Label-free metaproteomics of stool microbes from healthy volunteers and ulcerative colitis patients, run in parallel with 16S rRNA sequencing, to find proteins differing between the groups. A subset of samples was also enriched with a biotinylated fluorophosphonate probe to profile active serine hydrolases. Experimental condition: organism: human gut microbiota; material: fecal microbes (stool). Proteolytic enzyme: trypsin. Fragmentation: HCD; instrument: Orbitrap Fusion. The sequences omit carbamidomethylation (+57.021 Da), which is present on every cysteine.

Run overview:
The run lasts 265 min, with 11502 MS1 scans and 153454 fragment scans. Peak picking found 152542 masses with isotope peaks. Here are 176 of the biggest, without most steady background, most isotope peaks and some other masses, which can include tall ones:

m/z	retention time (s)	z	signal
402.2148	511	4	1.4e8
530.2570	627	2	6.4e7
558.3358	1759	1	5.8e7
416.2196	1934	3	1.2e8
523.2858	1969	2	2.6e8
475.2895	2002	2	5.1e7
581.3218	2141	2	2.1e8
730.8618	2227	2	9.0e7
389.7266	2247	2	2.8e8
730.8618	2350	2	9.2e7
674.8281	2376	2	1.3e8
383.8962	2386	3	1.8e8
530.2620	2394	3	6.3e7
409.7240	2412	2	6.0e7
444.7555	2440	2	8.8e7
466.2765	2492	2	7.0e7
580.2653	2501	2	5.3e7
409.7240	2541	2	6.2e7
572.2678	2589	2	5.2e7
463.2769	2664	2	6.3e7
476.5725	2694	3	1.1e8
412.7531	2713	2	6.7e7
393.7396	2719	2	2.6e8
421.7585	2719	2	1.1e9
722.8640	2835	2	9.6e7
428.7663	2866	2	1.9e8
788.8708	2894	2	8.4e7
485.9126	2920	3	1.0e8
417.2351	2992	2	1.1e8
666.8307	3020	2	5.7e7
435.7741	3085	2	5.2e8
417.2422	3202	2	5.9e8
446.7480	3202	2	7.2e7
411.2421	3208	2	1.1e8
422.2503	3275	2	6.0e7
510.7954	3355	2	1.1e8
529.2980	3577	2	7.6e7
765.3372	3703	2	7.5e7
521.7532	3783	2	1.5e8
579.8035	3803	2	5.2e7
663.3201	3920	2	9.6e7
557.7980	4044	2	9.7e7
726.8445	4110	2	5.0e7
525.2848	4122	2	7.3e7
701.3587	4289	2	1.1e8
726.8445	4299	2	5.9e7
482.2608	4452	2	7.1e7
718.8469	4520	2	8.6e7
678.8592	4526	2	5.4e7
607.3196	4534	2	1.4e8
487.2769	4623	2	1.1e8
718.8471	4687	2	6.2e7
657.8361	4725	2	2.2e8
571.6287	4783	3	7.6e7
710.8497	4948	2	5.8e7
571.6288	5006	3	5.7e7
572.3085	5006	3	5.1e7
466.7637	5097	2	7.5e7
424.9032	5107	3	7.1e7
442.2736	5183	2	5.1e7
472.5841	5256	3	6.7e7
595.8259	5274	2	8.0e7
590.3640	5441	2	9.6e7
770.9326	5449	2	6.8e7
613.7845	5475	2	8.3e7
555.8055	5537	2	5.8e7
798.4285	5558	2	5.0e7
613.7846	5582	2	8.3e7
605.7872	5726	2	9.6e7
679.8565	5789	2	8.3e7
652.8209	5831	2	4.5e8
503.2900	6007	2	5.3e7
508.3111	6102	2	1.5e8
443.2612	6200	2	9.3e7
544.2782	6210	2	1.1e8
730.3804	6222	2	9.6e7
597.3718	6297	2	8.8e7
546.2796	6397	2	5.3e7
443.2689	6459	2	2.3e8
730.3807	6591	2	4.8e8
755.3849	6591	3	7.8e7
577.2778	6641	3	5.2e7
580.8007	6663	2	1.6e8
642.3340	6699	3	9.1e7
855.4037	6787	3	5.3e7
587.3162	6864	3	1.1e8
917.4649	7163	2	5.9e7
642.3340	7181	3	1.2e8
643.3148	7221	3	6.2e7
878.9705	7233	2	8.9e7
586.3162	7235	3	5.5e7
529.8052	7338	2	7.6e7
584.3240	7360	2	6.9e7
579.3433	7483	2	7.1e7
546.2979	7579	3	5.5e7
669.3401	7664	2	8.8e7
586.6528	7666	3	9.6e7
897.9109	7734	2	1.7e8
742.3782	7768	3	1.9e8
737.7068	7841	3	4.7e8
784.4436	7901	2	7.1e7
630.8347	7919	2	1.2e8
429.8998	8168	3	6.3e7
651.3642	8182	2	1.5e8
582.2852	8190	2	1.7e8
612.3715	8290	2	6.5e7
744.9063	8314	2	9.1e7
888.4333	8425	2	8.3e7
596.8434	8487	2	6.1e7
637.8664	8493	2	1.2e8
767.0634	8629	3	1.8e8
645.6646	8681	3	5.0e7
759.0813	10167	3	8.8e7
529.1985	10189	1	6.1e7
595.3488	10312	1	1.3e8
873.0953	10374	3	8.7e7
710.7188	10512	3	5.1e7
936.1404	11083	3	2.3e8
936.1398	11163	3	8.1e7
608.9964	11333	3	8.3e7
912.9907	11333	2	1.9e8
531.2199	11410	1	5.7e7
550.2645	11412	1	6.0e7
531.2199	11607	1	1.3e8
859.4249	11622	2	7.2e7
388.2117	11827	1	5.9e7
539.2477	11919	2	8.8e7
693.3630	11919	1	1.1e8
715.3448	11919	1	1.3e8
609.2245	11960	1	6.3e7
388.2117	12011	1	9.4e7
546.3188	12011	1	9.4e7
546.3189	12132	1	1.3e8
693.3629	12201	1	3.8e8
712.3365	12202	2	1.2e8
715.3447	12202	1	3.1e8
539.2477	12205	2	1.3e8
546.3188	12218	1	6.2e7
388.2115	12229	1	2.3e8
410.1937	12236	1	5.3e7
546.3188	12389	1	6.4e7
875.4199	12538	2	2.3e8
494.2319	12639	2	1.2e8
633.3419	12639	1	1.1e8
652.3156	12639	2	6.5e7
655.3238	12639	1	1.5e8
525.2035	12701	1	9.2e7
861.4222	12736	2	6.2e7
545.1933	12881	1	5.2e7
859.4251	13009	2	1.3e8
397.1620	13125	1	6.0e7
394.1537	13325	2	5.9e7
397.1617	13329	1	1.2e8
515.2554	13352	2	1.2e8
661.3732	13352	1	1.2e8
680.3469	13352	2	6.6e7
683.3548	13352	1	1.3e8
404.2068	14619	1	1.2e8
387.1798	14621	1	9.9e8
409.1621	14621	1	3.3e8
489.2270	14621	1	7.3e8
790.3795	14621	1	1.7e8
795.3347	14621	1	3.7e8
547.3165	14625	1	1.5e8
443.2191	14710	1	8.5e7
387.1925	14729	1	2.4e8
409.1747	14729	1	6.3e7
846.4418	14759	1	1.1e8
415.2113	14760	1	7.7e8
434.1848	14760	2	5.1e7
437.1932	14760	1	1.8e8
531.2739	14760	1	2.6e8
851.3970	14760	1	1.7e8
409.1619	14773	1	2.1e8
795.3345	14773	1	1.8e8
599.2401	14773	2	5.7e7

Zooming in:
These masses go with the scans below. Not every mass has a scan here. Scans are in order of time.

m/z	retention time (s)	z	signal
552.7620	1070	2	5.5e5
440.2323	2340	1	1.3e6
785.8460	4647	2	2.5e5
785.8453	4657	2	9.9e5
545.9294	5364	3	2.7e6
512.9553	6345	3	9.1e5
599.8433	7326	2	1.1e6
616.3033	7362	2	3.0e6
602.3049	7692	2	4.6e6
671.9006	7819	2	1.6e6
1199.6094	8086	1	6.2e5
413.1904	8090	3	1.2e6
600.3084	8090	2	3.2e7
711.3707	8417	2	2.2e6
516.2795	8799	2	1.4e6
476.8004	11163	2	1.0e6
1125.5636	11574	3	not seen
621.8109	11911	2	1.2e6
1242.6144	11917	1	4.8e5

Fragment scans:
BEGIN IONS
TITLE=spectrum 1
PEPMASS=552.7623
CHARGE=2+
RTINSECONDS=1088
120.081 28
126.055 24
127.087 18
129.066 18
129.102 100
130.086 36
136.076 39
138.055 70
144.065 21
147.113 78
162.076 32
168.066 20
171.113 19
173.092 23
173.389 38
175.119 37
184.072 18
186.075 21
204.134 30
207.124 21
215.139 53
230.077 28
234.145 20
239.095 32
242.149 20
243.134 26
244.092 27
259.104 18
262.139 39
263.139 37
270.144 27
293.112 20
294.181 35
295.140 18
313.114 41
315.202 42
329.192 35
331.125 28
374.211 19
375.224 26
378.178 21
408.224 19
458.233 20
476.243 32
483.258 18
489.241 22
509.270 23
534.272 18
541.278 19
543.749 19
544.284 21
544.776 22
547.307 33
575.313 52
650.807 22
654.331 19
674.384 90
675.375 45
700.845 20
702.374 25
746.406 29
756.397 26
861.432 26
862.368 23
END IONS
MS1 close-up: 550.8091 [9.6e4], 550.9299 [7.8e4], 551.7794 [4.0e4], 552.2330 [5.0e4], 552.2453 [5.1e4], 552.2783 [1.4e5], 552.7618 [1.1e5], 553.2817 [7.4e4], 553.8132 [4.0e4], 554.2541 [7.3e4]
Fragment ions: 147.113 -> y1 +K, 262.139 -> y2 +D, 375.224 -> y3 +L, 547.307 -> y5 +TA, 746.406 -> y7 +AQ, 861.432 -> y8 +D, 129.066 -> b2 +AG, 244.092 -> b3 +D, 129.102 -> y1-H2O, 130.086 -> y1-NH3
Match: AGDDAQTALDK
Chance of being right: 0.99

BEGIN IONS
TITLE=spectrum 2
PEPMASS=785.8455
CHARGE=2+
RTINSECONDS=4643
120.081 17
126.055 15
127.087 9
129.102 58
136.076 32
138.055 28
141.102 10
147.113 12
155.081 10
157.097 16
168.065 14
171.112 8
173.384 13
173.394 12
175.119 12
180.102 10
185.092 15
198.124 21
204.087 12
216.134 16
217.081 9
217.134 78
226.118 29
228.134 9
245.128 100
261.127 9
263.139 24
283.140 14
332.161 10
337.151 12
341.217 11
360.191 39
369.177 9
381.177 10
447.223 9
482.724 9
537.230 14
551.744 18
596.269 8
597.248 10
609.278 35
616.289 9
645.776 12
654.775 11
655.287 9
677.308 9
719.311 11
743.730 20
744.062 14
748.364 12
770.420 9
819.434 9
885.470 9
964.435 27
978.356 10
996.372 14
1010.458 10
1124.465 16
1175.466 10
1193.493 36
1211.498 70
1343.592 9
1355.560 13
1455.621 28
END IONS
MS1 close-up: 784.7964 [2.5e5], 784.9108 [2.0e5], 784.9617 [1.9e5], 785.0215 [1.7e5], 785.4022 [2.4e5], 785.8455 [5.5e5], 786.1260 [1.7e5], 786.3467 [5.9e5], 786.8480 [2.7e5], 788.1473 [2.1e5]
Fragment ions: 263.139 -> y2 +FP, 360.191 -> y3 +P, 447.223 -> y4 +S, 1355.560 -> y13, 216.134 -> b2 +KS, 748.364 -> b8, 964.435 -> b10 +SE, 482.724 -> b10^2, 1124.465 -> b11 +C, 1211.498 -> b12 +S, 654.775 -> b13^2 +P, 1455.621 -> b14 +F, 245.128 -> y2-H2O, 198.124 -> b2-H2O, 1193.493 -> b12-H2O, 597.248 -> b12-H2O^2, 645.776 -> b13-H2O^2, 719.311 -> b14-H2O^2, 332.161 -> internal SPF, 120.081 -> Imm-F, 136.076 -> Imm-Y
Match: KSPGGGTYSECSPFP
Chance of being right: 0.99

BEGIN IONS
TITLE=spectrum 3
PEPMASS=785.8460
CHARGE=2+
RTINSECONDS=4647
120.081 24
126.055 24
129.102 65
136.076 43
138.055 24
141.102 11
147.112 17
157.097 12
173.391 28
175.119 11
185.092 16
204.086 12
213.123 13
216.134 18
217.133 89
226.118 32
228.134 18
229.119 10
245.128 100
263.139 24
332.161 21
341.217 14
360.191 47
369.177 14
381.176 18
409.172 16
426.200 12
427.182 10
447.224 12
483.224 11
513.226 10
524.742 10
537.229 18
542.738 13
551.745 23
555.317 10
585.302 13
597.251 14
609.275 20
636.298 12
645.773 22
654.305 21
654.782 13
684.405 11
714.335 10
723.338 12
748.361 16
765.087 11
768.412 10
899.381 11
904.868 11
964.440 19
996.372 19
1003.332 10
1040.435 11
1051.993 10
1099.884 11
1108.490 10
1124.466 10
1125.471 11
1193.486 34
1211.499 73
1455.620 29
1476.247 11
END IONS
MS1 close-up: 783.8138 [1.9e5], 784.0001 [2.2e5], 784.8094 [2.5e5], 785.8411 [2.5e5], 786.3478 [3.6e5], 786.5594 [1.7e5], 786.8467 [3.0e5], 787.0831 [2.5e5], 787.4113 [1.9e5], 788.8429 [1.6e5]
The same precursor as scan 2 and at about the same time. Shared peaks include that scan's b10, b11, b12, b13^2, b14, y2, y3 and y4.
Fragment ions: 263.139 -> y2 +FP, 360.191 -> y3 +P, 447.224 -> y4 +S, 216.134 -> b2 +KS, 585.302 -> b7, 748.361 -> b8 +Y, 964.440 -> b10 +SE, 1124.466 -> b11 +C, 1211.499 -> b12 +S, 654.782 -> b13^2 +P, 1455.620 -> b14 +F, 245.128 -> y2-H2O, 1193.486 -> b12-H2O, 597.251 -> b12-H2O^2, 645.773 -> b13-H2O^2, 332.161 -> internal SPF, 409.172 -> internal GTYS, 120.081 -> Imm-F, 136.076 -> Imm-Y, 1125.471 -> b11 M+1
Match: KSPGGGTYSECSPFP
Chance of being right: 0.99

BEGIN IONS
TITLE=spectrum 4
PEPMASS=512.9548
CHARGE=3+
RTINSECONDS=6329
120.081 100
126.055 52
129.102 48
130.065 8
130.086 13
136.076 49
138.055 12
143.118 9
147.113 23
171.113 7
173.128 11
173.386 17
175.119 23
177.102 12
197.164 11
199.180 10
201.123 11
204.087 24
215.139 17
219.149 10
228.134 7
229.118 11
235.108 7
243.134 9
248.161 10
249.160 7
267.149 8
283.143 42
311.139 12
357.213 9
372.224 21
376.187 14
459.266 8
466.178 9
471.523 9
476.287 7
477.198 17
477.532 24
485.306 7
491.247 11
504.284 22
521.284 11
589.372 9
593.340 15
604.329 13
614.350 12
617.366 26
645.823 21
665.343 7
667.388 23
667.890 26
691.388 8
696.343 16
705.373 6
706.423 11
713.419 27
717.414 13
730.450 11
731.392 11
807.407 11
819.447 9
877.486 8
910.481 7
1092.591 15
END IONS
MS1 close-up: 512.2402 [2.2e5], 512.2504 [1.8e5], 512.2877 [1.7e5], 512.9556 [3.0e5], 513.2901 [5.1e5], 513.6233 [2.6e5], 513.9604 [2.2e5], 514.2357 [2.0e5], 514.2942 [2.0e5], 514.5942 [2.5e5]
Fragment ions: 147.113 -> y1 +K, 248.161 -> y2 +T, 807.407 -> y5 +LN(hexnac)E, 357.213 -> b3 +KLD, 504.284 -> b4 +F, 617.366 -> b5 +I, 730.450 -> b6 +I, 129.102 -> y1-H2O, 130.086 -> y1-NH3, 713.419 -> b6-NH3, 476.287 -> a4, 589.372 -> a5, 376.187 -> internal LDF, 120.081 -> Imm-F
Match: KLDFIILN(hexnac)ETK
Chance of being right: 0.55

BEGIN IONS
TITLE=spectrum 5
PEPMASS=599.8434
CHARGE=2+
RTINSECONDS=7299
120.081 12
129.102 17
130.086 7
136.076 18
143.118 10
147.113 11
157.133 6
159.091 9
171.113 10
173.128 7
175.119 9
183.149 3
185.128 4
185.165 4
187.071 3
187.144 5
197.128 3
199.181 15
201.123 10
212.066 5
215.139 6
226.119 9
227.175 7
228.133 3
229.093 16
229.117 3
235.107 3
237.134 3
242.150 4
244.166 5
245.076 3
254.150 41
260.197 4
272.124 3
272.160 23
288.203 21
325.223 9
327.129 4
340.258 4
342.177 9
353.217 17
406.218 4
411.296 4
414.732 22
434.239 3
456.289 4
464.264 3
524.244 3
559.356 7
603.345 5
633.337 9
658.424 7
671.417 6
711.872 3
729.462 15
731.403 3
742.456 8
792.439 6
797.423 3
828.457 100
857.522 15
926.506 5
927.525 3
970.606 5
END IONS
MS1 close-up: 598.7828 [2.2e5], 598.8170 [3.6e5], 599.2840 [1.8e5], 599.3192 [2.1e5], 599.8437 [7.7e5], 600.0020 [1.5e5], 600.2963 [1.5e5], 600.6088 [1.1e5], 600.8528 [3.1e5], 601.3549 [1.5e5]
Fragment ions: 175.119 -> y1 +R, 288.203 -> y2 +L, 603.345 -> y5 +ISD, 731.403 -> y6 +Q, 828.457 -> y7 +P, 414.732 -> y7^2, 927.525 -> y8 +V, 464.264 -> y8^2, 171.113 -> b2 +GL, 272.160 -> b3 +T, 406.218 -> y7-NH3^2, 254.150 -> b3-H2O, 353.217 -> b4-H2O, 143.118 -> a2, 244.166 -> a3, 173.128 -> internal TV-CO, 187.144 -> internal LT-CO, 197.128 -> internal VP, 201.123 -> internal TV, 215.139 -> internal LT, 226.119 -> internal PQ, 229.117 -> internal DL, 242.150 -> internal QI
Match: GLTVPQISDLR
Chance of being right: 0.99

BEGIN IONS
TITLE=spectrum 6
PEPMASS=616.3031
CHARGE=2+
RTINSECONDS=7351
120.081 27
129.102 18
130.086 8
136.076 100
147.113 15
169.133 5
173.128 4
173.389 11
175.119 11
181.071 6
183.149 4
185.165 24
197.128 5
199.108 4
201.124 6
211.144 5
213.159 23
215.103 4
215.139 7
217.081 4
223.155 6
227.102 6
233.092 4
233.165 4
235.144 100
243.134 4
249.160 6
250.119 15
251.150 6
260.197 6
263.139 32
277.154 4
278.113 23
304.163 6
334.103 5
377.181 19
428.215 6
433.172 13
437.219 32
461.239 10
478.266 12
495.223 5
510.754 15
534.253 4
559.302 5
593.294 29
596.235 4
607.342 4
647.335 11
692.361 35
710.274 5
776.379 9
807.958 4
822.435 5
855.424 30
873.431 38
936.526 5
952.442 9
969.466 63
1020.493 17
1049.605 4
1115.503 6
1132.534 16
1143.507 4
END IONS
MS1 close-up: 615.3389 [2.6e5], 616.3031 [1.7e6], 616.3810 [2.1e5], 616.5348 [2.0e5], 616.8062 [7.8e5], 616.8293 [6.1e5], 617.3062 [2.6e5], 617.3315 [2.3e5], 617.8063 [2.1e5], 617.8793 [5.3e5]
Fragment ions: 147.113 -> y1 +K, 260.197 -> y2 +I, 478.266 -> y3 +W(diox), 593.294 -> y4 +D, 692.361 -> y5 +V, 855.424 -> y6 +Y, 428.215 -> y6^2, 969.466 -> y7 +N, 1132.534 -> y8 +Y, 263.139 -> b2 +VY, 377.181 -> b3 +N, 129.102 -> y1-H2O, 130.086 -> y1-NH3, 461.239 -> y3-NH3, 952.442 -> y7-NH3, 1115.503 -> y8-NH3, 235.144 -> a2, 215.103 -> internal VD, 250.119 -> internal YN-CO, 278.113 -> internal YN, 334.103 -> internal DW(diox), 433.172 -> internal VDW(diox), 596.235 -> internal YVDW(diox), 136.076 -> Imm-Y
Match: VYNYVDW(diox)IK
Chance of being right: 0.90

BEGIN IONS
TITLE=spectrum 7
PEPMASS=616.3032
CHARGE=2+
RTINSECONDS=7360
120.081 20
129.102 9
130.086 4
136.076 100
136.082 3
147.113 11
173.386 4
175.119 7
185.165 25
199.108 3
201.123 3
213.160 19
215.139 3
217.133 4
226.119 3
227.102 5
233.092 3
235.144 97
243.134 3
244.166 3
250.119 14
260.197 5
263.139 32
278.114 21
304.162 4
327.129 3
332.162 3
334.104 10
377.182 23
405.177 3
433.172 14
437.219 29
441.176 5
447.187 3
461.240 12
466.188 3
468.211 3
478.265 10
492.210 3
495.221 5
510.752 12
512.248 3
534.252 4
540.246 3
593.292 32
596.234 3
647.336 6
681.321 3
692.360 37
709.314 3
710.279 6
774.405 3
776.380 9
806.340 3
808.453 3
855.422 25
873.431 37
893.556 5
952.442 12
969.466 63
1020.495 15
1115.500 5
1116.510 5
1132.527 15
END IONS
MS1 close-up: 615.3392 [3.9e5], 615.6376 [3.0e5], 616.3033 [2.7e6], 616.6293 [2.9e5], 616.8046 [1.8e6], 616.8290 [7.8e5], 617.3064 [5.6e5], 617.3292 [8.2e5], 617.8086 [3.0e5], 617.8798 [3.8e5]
The same precursor as scan 6 and at about the same time. Recurring here: that scan's y1, y2, y3, y4, y5, y6, y7 and y8.
Fragment ions: 147.113 -> y1 +K, 260.197 -> y2 +I, 478.265 -> y3 +W(diox), 593.292 -> y4 +D, 692.360 -> y5 +V, 855.422 -> y6 +Y, 969.466 -> y7 +N, 1132.527 -> y8 +Y, 263.139 -> b2 +VY, 377.182 -> b3 +N, 540.246 -> b4 +Y, 129.102 -> y1-H2O, 130.086 -> y1-NH3, 461.240 -> y3-NH3, 952.442 -> y7-NH3, 1115.500 -> y8-NH3, 235.144 -> a2, 512.248 -> a4, 250.119 -> internal YN-CO, 278.114 -> internal YN, 332.162 -> internal W(diox)I, 334.104 -> internal DW(diox), 433.172 -> internal VDW(diox), 441.176 -> internal YNY, 447.187 -> internal DW(diox)I, 492.210 -> internal NYVD, 596.234 -> internal YVDW(diox), 136.076 -> Imm-Y, 1116.510 -> y8-NH3 M+1
Match: VYNYVDW(diox)IK
Chance of being right: 0.90

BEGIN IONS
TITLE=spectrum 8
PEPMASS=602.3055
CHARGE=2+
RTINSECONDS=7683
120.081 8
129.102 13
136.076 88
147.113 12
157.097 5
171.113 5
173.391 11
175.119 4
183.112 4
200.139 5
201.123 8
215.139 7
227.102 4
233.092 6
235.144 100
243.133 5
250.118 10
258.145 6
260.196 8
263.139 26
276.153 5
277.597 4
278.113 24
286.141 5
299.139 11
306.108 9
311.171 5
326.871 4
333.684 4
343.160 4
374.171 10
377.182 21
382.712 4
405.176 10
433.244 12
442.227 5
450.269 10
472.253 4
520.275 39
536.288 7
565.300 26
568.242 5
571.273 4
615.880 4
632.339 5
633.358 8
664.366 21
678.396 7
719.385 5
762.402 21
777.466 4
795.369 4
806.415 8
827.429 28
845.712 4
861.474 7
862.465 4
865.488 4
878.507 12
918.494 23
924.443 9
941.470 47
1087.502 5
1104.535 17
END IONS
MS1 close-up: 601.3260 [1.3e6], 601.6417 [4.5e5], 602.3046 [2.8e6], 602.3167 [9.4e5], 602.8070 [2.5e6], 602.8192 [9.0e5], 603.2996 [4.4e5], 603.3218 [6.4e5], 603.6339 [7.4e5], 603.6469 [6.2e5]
Against scan 6, the neutral mass is about 28.00 Da lighter. The peaks in common include that scan's b2, b3, y1 and y2. Shifted by that mass: that scan's y3 to 450.269, y4 to 565.300, y5 to 664.366, y6 to 827.429, y7 to 941.470.
Fragment ions: 147.113 -> y1 +K, 260.196 -> y2 +I, 450.269 -> y3 +W(kyn), 565.300 -> y4 +D, 664.366 -> y5 +V, 827.429 -> y6 +Y, 941.470 -> y7 +N, 1104.535 -> y8 +Y, 263.139 -> b2 +VY, 377.182 -> b3 +N, 129.102 -> y1-H2O, 433.244 -> y3-NH3, 924.443 -> y7-NH3, 1087.502 -> y8-NH3, 235.144 -> a2, 250.118 -> internal YN-CO, 278.113 -> internal YN, 306.108 -> internal DW(kyn), 405.176 -> internal VDW(kyn), 568.242 -> internal YVDW(kyn), 136.076 -> Imm-Y
Match: VYNYVDW(kyn)IK
Chance of being right: 0.90

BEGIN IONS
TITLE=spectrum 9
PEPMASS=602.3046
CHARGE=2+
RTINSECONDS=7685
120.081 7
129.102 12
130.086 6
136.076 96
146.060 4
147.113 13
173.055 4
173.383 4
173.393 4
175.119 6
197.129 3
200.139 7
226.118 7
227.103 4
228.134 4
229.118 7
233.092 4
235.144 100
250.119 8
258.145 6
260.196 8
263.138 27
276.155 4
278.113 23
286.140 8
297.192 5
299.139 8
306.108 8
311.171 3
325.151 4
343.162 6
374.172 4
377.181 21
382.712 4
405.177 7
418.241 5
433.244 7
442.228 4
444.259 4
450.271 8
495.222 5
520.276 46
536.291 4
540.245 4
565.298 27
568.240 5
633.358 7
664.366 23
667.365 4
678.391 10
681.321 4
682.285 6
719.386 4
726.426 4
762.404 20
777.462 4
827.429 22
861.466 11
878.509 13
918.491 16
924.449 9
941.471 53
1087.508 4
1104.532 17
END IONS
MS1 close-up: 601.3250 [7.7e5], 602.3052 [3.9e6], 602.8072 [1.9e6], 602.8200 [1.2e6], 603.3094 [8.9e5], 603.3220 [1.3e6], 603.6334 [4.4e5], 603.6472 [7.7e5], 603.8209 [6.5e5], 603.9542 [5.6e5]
The same precursor as scan 8 and at about the same time. Shared peaks include that scan's y1, y2, y3, y4, y5, y6, y7 and y8.
Fragment ions: 147.113 -> y1 +K, 260.196 -> y2 +I, 450.271 -> y3 +W(kyn), 565.298 -> y4 +D, 664.366 -> y5 +V, 827.429 -> y6 +Y, 941.471 -> y7 +N, 1104.532 -> y8 +Y, 263.138 -> b2 +VY, 377.181 -> b3 +N, 540.245 -> b4 +Y, 129.102 -> y1-H2O, 130.086 -> y1-NH3, 433.244 -> y3-NH3, 924.449 -> y7-NH3, 1087.508 -> y8-NH3, 235.144 -> a2, 250.119 -> internal YN-CO, 278.113 -> internal YN, 306.108 -> internal DW(kyn), 405.177 -> internal VDW(kyn), 568.240 -> internal YVDW(kyn), 136.076 -> Imm-Y
Match: VYNYVDW(kyn)IK
Chance of being right: 0.90

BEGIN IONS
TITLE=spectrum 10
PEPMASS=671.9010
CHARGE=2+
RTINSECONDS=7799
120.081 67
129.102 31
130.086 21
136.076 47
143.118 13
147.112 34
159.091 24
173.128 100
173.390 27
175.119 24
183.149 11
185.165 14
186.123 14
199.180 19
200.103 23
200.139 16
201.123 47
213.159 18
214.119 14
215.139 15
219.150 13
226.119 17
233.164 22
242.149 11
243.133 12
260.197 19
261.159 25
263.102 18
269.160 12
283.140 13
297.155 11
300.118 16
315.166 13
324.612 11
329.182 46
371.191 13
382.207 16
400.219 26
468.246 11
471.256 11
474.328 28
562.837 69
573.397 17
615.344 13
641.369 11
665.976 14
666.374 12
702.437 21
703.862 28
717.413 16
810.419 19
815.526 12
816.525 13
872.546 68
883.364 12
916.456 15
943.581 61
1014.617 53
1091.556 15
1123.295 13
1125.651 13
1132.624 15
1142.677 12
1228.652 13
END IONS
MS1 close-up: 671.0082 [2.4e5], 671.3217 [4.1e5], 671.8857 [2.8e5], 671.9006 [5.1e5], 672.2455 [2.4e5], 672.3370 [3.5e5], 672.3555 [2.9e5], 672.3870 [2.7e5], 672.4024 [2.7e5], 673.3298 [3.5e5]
Fragment ions: 147.112 -> y1 +K, 260.197 -> y2 +I, 474.328 -> y4 +TL, 573.397 -> y5 +V, 702.437 -> y6 +E, 815.526 -> y7 +L, 872.546 -> y8 +G, 943.581 -> y9 +A, 1014.617 -> y10 +A, 1142.677 -> y11 +Q, 201.123 -> b2 +SL, 329.182 -> b3 +Q, 400.219 -> b4 +A, 471.256 -> b5 +A, 129.102 -> y1-H2O, 130.086 -> y1-NH3, 1125.651 -> y11-NH3, 562.837 -> y11-H2O^2, 382.207 -> b4-H2O, 173.128 -> a2, 200.103 -> internal QA, 215.139 -> internal TL, 242.149 -> internal LQ, 243.133 -> internal LE, 371.191 -> internal AGLE
Match: SLQAAGLEVTLIK
Chance of being right: 0.99

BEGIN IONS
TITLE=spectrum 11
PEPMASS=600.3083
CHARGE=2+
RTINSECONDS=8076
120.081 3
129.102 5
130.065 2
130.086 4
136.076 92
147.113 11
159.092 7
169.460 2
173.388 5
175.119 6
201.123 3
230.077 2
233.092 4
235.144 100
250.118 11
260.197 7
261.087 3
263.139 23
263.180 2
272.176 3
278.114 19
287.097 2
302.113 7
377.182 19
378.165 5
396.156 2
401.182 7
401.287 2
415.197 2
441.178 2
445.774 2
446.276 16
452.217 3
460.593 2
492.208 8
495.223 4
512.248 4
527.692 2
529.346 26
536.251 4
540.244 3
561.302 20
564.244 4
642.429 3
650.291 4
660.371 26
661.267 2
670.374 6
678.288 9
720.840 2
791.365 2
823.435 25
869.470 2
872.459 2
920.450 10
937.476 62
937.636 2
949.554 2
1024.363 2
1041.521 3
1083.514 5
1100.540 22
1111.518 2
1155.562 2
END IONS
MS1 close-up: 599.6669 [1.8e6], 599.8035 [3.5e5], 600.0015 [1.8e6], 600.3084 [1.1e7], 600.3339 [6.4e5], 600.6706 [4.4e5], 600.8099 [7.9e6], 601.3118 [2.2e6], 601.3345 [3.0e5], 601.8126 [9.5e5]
Compared with scan 9, the neutral mass is about 3.99 Da lighter. The peaks in common include that scan's b2, b3, b4, y1 and y2. Shifted by that mass: scan 9's y3 to 446.276, y4 to 561.302, y5 to 660.371, y6 to 823.435, y7 to 937.476.
Fragment ions: 147.113 -> y1 +K, 260.197 -> y2 +I, 446.276 -> y3 +W, 561.302 -> y4 +D, 660.371 -> y5 +V, 823.435 -> y6 +Y, 937.476 -> y7 +N, 1100.540 -> y8 +Y, 263.139 -> b2 +VY, 377.182 -> b3 +N, 540.244 -> b4 +Y, 129.102 -> y1-H2O, 130.086 -> y1-NH3, 920.450 -> y7-NH3, 1083.514 -> y8-NH3, 235.144 -> a2, 512.248 -> a4, 250.118 -> internal YN-CO, 278.114 -> internal YN, 302.113 -> internal DW, 378.165 -> internal YVD, 401.182 -> internal VDW, 415.197 -> internal DWI, 441.178 -> internal YNY, 492.208 -> internal NYVD, 564.244 -> internal YVDW, 136.076 -> Imm-Y, 159.092 -> Imm-W
Match: VYNYVDWIK
Chance of being right: 0.99
Probably mixed in: KLLDEAQAGDNIGALLR (3+, m/z 599.67): 175.119 -> y1, 401.287 -> y3, 529.346 -> y5, 642.429 -> y6, 670.374 -> b6, 869.470 -> b8, 1041.521 -> b10, 1155.562 -> b11

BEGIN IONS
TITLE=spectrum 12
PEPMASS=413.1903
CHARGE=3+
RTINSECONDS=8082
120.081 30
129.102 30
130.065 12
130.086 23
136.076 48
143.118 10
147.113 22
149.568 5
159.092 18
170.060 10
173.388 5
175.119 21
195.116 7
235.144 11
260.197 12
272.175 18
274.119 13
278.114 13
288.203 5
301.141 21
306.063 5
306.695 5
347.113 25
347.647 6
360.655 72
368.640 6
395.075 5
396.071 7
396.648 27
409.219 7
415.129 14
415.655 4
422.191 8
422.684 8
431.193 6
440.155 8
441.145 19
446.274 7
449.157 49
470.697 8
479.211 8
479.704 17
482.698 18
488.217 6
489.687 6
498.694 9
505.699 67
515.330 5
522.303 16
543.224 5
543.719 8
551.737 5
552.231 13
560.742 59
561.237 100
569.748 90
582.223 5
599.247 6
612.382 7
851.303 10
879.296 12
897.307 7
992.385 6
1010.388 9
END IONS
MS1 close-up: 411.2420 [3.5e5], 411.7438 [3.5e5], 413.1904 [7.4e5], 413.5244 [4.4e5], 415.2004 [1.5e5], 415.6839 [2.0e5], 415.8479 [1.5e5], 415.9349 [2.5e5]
Against scan 11, the neutral mass is about 37.95 Da heavier. Shared peaks include scan 11's y1, y2 and y3. Moved by the same mass: scan 11's y4 to 599.247.
Fragment ions: 147.113 -> y1 +K, 260.197 -> y2 +I, 446.274 -> y3 +W, 599.247 -> y4 +D(ca), 431.193 -> y6^2 +YV, 488.217 -> y7^2 +N, 569.748 -> y8^2 +Y, 129.102 -> y1-H2O, 130.086 -> y1-NH3, 582.223 -> y4-NH3, 422.191 -> y6-H2O^2, 422.684 -> y6-NH3^2, 479.211 -> y7-H2O^2, 479.704 -> y7-NH3^2, 560.742 -> y8-H2O^2, 561.237 -> y8-NH3^2, 235.144 -> a2, 278.114 -> internal YN, 136.076 -> Imm-Y, 159.092 -> Imm-W
Match: VYNYVDWIK with a calcium ion in place of two protons (+37.947 Da) (unlocalised)
Chance of being right: 0.90

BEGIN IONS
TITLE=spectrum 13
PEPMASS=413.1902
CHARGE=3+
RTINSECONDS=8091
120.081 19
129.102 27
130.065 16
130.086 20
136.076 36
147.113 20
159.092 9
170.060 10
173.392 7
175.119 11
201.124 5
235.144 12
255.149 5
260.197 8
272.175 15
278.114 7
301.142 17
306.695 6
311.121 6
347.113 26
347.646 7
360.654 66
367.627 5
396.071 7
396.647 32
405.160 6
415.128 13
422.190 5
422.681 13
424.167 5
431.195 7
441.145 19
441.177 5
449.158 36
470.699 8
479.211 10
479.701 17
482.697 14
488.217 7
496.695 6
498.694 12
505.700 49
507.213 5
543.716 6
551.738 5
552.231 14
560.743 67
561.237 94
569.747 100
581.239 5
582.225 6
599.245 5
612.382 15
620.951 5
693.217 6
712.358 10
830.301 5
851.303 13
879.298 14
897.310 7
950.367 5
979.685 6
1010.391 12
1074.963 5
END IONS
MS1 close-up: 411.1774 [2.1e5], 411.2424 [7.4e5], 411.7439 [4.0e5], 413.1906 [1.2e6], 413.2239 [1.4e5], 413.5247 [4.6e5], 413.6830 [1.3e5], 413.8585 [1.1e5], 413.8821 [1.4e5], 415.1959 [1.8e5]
The same precursor as scan 12 and at about the same time. Recurring here: that scan's y1, y2, y4, y6^2, y7^2 and y8^2.
Fragment ions: 147.113 -> y1 +K, 260.197 -> y2 +I, 599.245 -> y4 +D(ca)W, 431.195 -> y6^2 +YV, 488.217 -> y7^2 +N, 569.747 -> y8^2 +Y, 129.102 -> y1-H2O, 130.086 -> y1-NH3, 581.239 -> y4-H2O, 582.225 -> y4-NH3, 422.190 -> y6-H2O^2, 422.681 -> y6-NH3^2, 479.211 -> y7-H2O^2, 479.701 -> y7-NH3^2, 560.743 -> y8-H2O^2, 561.237 -> y8-NH3^2, 235.144 -> a2, 278.114 -> internal YN, 441.177 -> internal YNY, 136.076 -> Imm-Y, 159.092 -> Imm-W
Match: VYNYVDWIK, carrying a calcium ion in place of two protons (+37.947 Da) at an undetermined site
Chance of being right: 0.90

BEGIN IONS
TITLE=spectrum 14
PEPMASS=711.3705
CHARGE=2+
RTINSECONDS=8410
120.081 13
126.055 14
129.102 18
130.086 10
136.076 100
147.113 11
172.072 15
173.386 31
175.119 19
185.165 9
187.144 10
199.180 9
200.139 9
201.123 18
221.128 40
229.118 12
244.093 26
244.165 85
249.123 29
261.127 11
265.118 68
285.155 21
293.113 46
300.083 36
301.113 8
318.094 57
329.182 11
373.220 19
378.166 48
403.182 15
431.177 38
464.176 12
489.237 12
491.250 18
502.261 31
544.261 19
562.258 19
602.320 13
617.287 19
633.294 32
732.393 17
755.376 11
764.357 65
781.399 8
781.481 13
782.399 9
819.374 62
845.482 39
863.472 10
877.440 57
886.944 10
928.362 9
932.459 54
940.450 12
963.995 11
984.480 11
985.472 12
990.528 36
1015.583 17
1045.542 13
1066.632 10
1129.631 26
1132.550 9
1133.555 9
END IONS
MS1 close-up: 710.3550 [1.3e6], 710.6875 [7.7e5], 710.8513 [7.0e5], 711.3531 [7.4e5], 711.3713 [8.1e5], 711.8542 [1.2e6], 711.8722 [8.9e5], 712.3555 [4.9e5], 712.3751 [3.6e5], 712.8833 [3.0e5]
Fragment ions: 147.113 -> y1 +K, 244.165 -> y2 +P, 732.393 -> y6, 845.482 -> y7 +L, 1015.583 -> y9 +GI, 1129.631 -> y10 +N, 293.113 -> b2 +YE, 464.176 -> b4 +NG, 129.102 -> y1-H2O, 130.086 -> y1-NH3, 781.481 -> y7-CH4SO, 819.374 -> b7-H2O, 932.459 -> b8-H2O, 265.118 -> a2, 285.155 -> internal NGI, 301.113 -> internal ENG, 489.237 -> internal LM(ox)LD, 136.076 -> Imm-Y
Match: YENGILM(ox)LDIPK
Chance of being right: 0.99

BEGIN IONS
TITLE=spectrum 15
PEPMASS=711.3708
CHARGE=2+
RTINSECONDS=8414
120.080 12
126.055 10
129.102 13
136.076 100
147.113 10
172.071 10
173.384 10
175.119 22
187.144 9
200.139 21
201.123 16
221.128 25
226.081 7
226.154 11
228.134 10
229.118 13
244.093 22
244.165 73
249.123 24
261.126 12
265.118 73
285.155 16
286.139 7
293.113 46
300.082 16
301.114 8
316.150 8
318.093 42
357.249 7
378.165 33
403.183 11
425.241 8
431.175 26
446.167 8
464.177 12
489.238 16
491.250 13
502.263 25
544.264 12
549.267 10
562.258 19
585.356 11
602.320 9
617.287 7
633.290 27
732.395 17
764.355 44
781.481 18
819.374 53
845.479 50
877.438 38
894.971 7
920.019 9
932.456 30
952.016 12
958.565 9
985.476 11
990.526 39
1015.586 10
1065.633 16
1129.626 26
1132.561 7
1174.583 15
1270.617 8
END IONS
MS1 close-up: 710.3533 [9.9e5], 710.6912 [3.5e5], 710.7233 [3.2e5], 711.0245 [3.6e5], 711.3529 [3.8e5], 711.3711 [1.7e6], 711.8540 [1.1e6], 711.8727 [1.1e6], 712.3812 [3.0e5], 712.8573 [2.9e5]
Same precursor as scan 14 and at about the same time. Recurring here: that scan's b2, b4, y1, y2, y6, y7, y9 and y10.
Fragment ions: 147.113 -> y1 +K, 244.165 -> y2 +P, 357.249 -> y3 +I, 585.356 -> y5 +LD, 732.395 -> y6 +M(ox), 845.479 -> y7 +L, 958.565 -> y8 +I, 1015.586 -> y9 +G, 1129.626 -> y10 +N, 293.113 -> b2 +YE, 464.177 -> b4 +NG, 129.102 -> y1-H2O, 226.154 -> y2-H2O, 781.481 -> y7-CH4SO, 1065.633 -> y10-CH4SO, 446.167 -> b4-H2O, 819.374 -> b7-H2O, 932.456 -> b8-H2O, 265.118 -> a2, 172.071 -> internal NG, 201.123 -> internal LD-CO, 226.081 -> internal EN-H2O, 229.118 -> internal LD, 244.093 -> internal EN, 261.126 -> internal LM(ox), 285.155 -> internal NGI, 301.114 -> internal ENG, 489.238 -> internal LM(ox)LD, 136.076 -> Imm-Y
Match: YENGILM(ox)LDIPK
Chance of being right: 0.99

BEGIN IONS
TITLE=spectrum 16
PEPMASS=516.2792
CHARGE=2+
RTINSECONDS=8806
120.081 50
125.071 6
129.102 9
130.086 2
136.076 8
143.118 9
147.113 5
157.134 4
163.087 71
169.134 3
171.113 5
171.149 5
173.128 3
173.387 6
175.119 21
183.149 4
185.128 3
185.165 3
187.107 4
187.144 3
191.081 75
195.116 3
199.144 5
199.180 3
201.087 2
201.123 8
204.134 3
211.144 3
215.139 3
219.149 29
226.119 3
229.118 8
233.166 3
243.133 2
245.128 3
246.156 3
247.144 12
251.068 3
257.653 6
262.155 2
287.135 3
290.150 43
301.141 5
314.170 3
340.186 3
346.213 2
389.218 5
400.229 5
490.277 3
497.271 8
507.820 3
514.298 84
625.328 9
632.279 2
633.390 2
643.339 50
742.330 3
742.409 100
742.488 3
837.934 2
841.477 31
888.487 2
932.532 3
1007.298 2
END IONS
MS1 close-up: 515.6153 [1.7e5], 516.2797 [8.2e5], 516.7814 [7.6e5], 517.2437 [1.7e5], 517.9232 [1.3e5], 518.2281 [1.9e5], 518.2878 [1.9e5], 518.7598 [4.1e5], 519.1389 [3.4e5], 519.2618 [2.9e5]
Fragment ions: 175.119 -> y1 +R, 514.298 -> y4 +PLE, 257.653 -> y4^2, 643.339 -> y5 +E, 742.409 -> y6 +V, 841.477 -> y7 +V, 191.081 -> b1 +(carb)-F, 290.150 -> b2 +V, 389.218 -> b3 +V, 287.135 -> y2-NH3, 497.271 -> y4-NH3, 625.328 -> y5-H2O, 163.087 -> a1, 262.155 -> a2, 171.149 -> internal VV-CO, 183.149 -> internal PL-CO, 199.144 -> internal VV, 201.123 -> internal VE-CO, 211.144 -> internal PL, 215.139 -> internal LE-CO, 229.118 -> internal VE, 243.133 -> internal LE, 340.186 -> internal EPL, 120.081 -> Imm-F
Match: (carb)-FVVEPLER
Chance of being right: 0.90

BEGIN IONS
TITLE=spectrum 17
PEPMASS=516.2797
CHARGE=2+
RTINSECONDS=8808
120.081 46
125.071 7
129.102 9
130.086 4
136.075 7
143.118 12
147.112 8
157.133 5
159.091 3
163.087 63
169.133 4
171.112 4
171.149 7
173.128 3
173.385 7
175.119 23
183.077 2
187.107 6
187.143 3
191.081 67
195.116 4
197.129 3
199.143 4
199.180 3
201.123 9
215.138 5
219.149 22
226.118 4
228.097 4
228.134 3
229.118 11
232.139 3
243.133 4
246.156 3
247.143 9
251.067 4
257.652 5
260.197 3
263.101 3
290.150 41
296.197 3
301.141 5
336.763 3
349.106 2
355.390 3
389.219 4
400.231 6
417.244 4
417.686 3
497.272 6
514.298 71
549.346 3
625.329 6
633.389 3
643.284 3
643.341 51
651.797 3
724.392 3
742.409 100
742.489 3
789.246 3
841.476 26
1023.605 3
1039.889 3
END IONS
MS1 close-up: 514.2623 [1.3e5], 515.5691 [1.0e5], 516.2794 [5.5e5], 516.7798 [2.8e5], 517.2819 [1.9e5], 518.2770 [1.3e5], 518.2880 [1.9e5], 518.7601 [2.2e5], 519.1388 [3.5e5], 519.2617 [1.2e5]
The same precursor as scan 16 and at about the same time. The peaks in common include scan 16's b2, b3, y1, y4, y4^2, y5, y6 and y7.
Fragment ions: 175.119 -> y1 +R, 417.244 -> y3 +LE, 514.298 -> y4 +P, 257.652 -> y4^2, 643.341 -> y5 +E, 742.409 -> y6 +V, 841.476 -> y7 +V, 191.081 -> b1 +(carb)-F, 290.150 -> b2 +V, 389.219 -> b3 +V, 497.272 -> y4-NH3, 625.329 -> y5-H2O, 724.392 -> y6-H2O, 163.087 -> a1, 171.149 -> internal VV-CO, 199.143 -> internal VV, 201.123 -> internal VE-CO, 215.138 -> internal LE-CO, 229.118 -> internal VE, 243.133 -> internal LE, 120.081 -> Imm-F
Match: (carb)-FVVEPLER
Chance of being right: 0.85

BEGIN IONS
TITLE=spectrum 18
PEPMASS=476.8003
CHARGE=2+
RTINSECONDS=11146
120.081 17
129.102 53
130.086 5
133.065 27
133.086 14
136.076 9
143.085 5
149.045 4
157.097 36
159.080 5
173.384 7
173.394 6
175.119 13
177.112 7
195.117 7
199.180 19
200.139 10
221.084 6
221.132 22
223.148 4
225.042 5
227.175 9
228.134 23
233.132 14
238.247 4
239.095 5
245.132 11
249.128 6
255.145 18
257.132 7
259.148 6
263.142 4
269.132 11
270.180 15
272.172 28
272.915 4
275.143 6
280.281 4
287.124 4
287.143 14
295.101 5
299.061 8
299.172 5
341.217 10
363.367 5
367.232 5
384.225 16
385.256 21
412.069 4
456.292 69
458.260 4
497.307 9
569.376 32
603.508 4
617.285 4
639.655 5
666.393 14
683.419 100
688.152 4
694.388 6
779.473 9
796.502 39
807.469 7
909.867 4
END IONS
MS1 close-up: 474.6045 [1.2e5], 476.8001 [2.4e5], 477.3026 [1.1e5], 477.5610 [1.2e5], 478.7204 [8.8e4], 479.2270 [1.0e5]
Fragment ions: 175.119 -> y1 +R, 272.172 -> y2 +P, 385.256 -> y3 +L, 456.292 -> y4 +A, 569.376 -> y5 +L, 683.419 -> y6 +N, 796.502 -> y7 +I, 157.097 -> b1 +(carb)-L, 270.180 -> b2 +I, 384.225 -> b3 +N, 497.307 -> b4 +L, 255.145 -> y2-NH3, 666.393 -> y6-NH3, 779.473 -> y7-NH3, 129.102 -> a1, 200.139 -> internal IN-CO, 228.134 -> internal IN, 299.172 -> internal NLA, 341.217 -> internal INL
Match: (carb)-LINLALPR
Chance of being right: 0.90

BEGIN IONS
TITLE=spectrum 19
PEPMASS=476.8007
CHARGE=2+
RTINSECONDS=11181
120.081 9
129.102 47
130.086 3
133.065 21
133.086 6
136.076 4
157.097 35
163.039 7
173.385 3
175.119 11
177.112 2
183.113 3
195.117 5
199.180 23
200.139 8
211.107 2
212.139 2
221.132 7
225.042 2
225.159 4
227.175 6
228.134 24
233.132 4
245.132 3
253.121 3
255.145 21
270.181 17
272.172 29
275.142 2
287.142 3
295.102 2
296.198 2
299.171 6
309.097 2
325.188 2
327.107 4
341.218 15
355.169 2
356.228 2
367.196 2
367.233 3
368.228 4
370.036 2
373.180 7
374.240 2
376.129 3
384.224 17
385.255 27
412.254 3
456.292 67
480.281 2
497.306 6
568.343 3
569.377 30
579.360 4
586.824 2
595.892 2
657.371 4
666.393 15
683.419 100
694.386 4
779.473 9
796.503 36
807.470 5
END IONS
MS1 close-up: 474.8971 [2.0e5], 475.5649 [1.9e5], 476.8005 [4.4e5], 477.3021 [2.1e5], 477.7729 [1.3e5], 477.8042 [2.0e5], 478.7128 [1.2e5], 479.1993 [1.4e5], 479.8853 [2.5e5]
The same precursor as scan 18. The peaks in common include that scan's b4, y1, y2, y3, y4, y5, y6 and y7.
Fragment ions: 175.119 -> y1 +R, 272.172 -> y2 +P, 385.255 -> y3 +L, 456.292 -> y4 +A, 569.377 -> y5 +L, 683.419 -> y6 +N, 796.503 -> y7 +I, 157.097 -> b1 +(carb)-L, 270.181 -> b2 +I, 384.224 -> b3 +N, 497.306 -> b4 +L, 568.343 -> b5 +A, 255.145 -> y2-NH3, 368.228 -> y3-NH3, 666.393 -> y6-NH3, 779.473 -> y7-NH3, 367.196 -> b3-NH3, 480.281 -> b4-NH3, 129.102 -> a1, 356.228 -> a3, 200.139 -> internal IN-CO, 228.134 -> internal IN, 299.171 -> internal NLA, 341.218 -> internal INL, 412.254 -> internal INLA
Match: (carb)-LINLALPR
Chance of being right: 0.85

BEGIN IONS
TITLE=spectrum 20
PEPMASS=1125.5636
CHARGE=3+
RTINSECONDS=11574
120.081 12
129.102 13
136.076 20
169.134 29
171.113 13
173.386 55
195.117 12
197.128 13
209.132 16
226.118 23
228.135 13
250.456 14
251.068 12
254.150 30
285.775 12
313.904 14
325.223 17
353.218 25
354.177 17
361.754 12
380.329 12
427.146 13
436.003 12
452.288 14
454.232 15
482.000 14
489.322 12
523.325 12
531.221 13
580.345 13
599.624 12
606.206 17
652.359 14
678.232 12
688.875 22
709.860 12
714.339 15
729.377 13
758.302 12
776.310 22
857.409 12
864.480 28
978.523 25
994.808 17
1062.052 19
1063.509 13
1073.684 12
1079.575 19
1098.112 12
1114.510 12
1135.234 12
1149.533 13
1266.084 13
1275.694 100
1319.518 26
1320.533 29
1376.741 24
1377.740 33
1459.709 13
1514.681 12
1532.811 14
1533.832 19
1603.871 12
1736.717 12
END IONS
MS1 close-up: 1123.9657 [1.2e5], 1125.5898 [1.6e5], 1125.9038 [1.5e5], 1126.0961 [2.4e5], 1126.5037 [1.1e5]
Fragment ions: 864.480 -> y8, 978.523 -> y9 +N, 1079.575 -> y10 +T, 1275.694 -> y12 +PV, 1376.741 -> y13 +T, 688.875 -> y13^2, 1532.811 -> y15 +GV, 1603.871 -> y16 +A, 606.206 -> b5, 776.310 -> b7 +GI, 1319.518 -> b12, 129.102 -> y1-H2O, 758.302 -> b7-H2O, 228.135 -> internal VAG, 254.150 -> internal PVG, 353.218 -> internal PVGV, 452.288 -> internal PVGVV, 523.325 -> internal PVGVVA, 120.081 -> Imm-F, 1377.740 -> y13 M+1
Match: EDDVM(ox)GIDEVAEPVGVVAGVTPVTNPTSTAIFK picked at isotope +1
Chance of being right: 0.90

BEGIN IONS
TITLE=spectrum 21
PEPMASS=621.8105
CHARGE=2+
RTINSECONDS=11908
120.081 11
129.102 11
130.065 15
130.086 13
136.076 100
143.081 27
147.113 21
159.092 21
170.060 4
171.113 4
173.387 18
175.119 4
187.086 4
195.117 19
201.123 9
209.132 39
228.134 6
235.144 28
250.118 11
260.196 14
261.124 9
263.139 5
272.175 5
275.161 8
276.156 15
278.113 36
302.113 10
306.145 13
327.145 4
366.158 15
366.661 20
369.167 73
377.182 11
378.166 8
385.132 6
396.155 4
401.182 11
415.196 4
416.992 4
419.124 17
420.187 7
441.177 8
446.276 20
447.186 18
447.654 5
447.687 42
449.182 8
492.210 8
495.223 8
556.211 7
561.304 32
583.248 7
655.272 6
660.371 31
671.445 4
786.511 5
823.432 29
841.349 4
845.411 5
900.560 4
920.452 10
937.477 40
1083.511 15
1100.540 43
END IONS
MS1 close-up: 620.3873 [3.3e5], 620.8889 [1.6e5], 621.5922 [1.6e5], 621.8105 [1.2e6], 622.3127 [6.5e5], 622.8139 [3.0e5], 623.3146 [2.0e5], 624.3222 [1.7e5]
Relative to scan 11, the neutral mass is about 43.00 Da heavier. The peaks in common include that scan's y1, y2, y3, y4, y5, y6, y7 and y8. Shifted by that mass: scan 11's b2 to 306.145, b3 to 420.187, b4 to 583.248.
Fragment ions: 147.113 -> y1 +K, 260.196 -> y2 +I, 446.276 -> y3 +W, 561.304 -> y4 +D, 660.371 -> y5 +V, 823.432 -> y6 +Y, 937.477 -> y7 +N, 1100.540 -> y8 +Y, 143.081 -> b1 +(carb)-V, 306.145 -> b2 +Y, 420.187 -> b3 +N, 583.248 -> b4 +Y, 129.102 -> y1-H2O, 130.086 -> y1-NH3, 920.452 -> y7-NH3, 1083.511 -> y8-NH3, 235.144 -> internal YV-CO, 250.118 -> internal YN-CO, 263.139 -> internal YV, 278.113 -> internal YN, 302.113 -> internal DW, 377.182 -> internal NYV, 378.166 -> internal YVD, 401.182 -> internal VDW, 415.196 -> internal DWI, 441.177 -> internal YNY, 492.210 -> internal NYVD, 136.076 -> Imm-Y, 159.092 -> Imm-W
Match: (carb)-VYNYVDWIK
Chance of being right: 0.80

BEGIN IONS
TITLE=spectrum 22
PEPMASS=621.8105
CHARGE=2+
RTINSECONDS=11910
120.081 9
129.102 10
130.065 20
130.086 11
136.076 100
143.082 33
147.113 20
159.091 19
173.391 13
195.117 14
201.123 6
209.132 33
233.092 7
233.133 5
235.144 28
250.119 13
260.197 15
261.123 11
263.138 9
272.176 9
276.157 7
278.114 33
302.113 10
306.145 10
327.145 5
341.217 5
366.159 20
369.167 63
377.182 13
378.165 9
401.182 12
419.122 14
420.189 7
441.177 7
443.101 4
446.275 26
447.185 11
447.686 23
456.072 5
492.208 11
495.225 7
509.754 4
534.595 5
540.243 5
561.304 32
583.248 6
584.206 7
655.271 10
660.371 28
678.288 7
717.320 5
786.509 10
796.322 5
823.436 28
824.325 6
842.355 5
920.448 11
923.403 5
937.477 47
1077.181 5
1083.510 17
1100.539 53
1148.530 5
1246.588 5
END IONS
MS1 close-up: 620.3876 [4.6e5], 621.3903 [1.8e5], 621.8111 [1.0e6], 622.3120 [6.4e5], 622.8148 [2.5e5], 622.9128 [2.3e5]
Compared with scan 11, the neutral mass is about 43.00 Da heavier. The peaks in common include scan 11's y1, y2, y3, y4, y5, y6, y7 and y8. Shifted by that mass: that scan's b2 to 306.145, b3 to 420.189, b4 to 583.248.
Fragment ions: 147.113 -> y1 +K, 260.197 -> y2 +I, 446.275 -> y3 +W, 561.304 -> y4 +D, 660.371 -> y5 +V, 823.436 -> y6 +Y, 937.477 -> y7 +N, 1100.539 -> y8 +Y, 143.082 -> b1 +(carb)-V, 306.145 -> b2 +Y, 420.189 -> b3 +N, 583.248 -> b4 +Y, 129.102 -> y1-H2O, 130.086 -> y1-NH3, 920.448 -> y7-NH3, 1083.510 -> y8-NH3, 235.144 -> internal YV-CO, 250.119 -> internal YN-CO, 263.138 -> internal YV, 278.114 -> internal YN, 302.113 -> internal DW, 377.182 -> internal NYV, 378.165 -> internal YVD, 401.182 -> internal VDW, 441.177 -> internal YNY, 492.208 -> internal NYVD, 540.243 -> internal YNYV, 136.076 -> Imm-Y, 159.091 -> Imm-W
Match: (carb)-VYNYVDWIK
Chance of being right: 0.85

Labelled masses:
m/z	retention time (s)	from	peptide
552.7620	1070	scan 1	AGDDAQTALDK
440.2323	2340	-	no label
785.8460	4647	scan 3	KSPGGGTYSECSPFP
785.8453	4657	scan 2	KSPGGGTYSECSPFP
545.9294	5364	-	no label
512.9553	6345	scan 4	KLDFIILN(hexnac)ETK (uncertain)
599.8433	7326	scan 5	GLTVPQISDLR
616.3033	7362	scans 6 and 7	VYNYVDW(diox)IK
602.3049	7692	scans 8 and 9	VYNYVDW(kyn)IK
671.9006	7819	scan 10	SLQAAGLEVTLIK
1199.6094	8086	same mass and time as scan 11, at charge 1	VYNYVDWIK
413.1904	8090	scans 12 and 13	VYNYVDWIK plus a calcium ion in place of two protons (+37.947 Da), site not determined
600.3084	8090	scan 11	VYNYVDWIK
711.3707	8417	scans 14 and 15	YENGILM(ox)LDIPK
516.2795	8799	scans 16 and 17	(carb)-FVVEPLER
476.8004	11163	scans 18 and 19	(carb)-LINLALPR
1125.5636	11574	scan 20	EDDVM(ox)GIDEVAEPVGVVAGVTPVTNPTSTAIFK picked at isotope +1
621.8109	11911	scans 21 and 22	(carb)-VYNYVDWIK
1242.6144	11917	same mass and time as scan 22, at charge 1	(carb)-VYNYVDWIK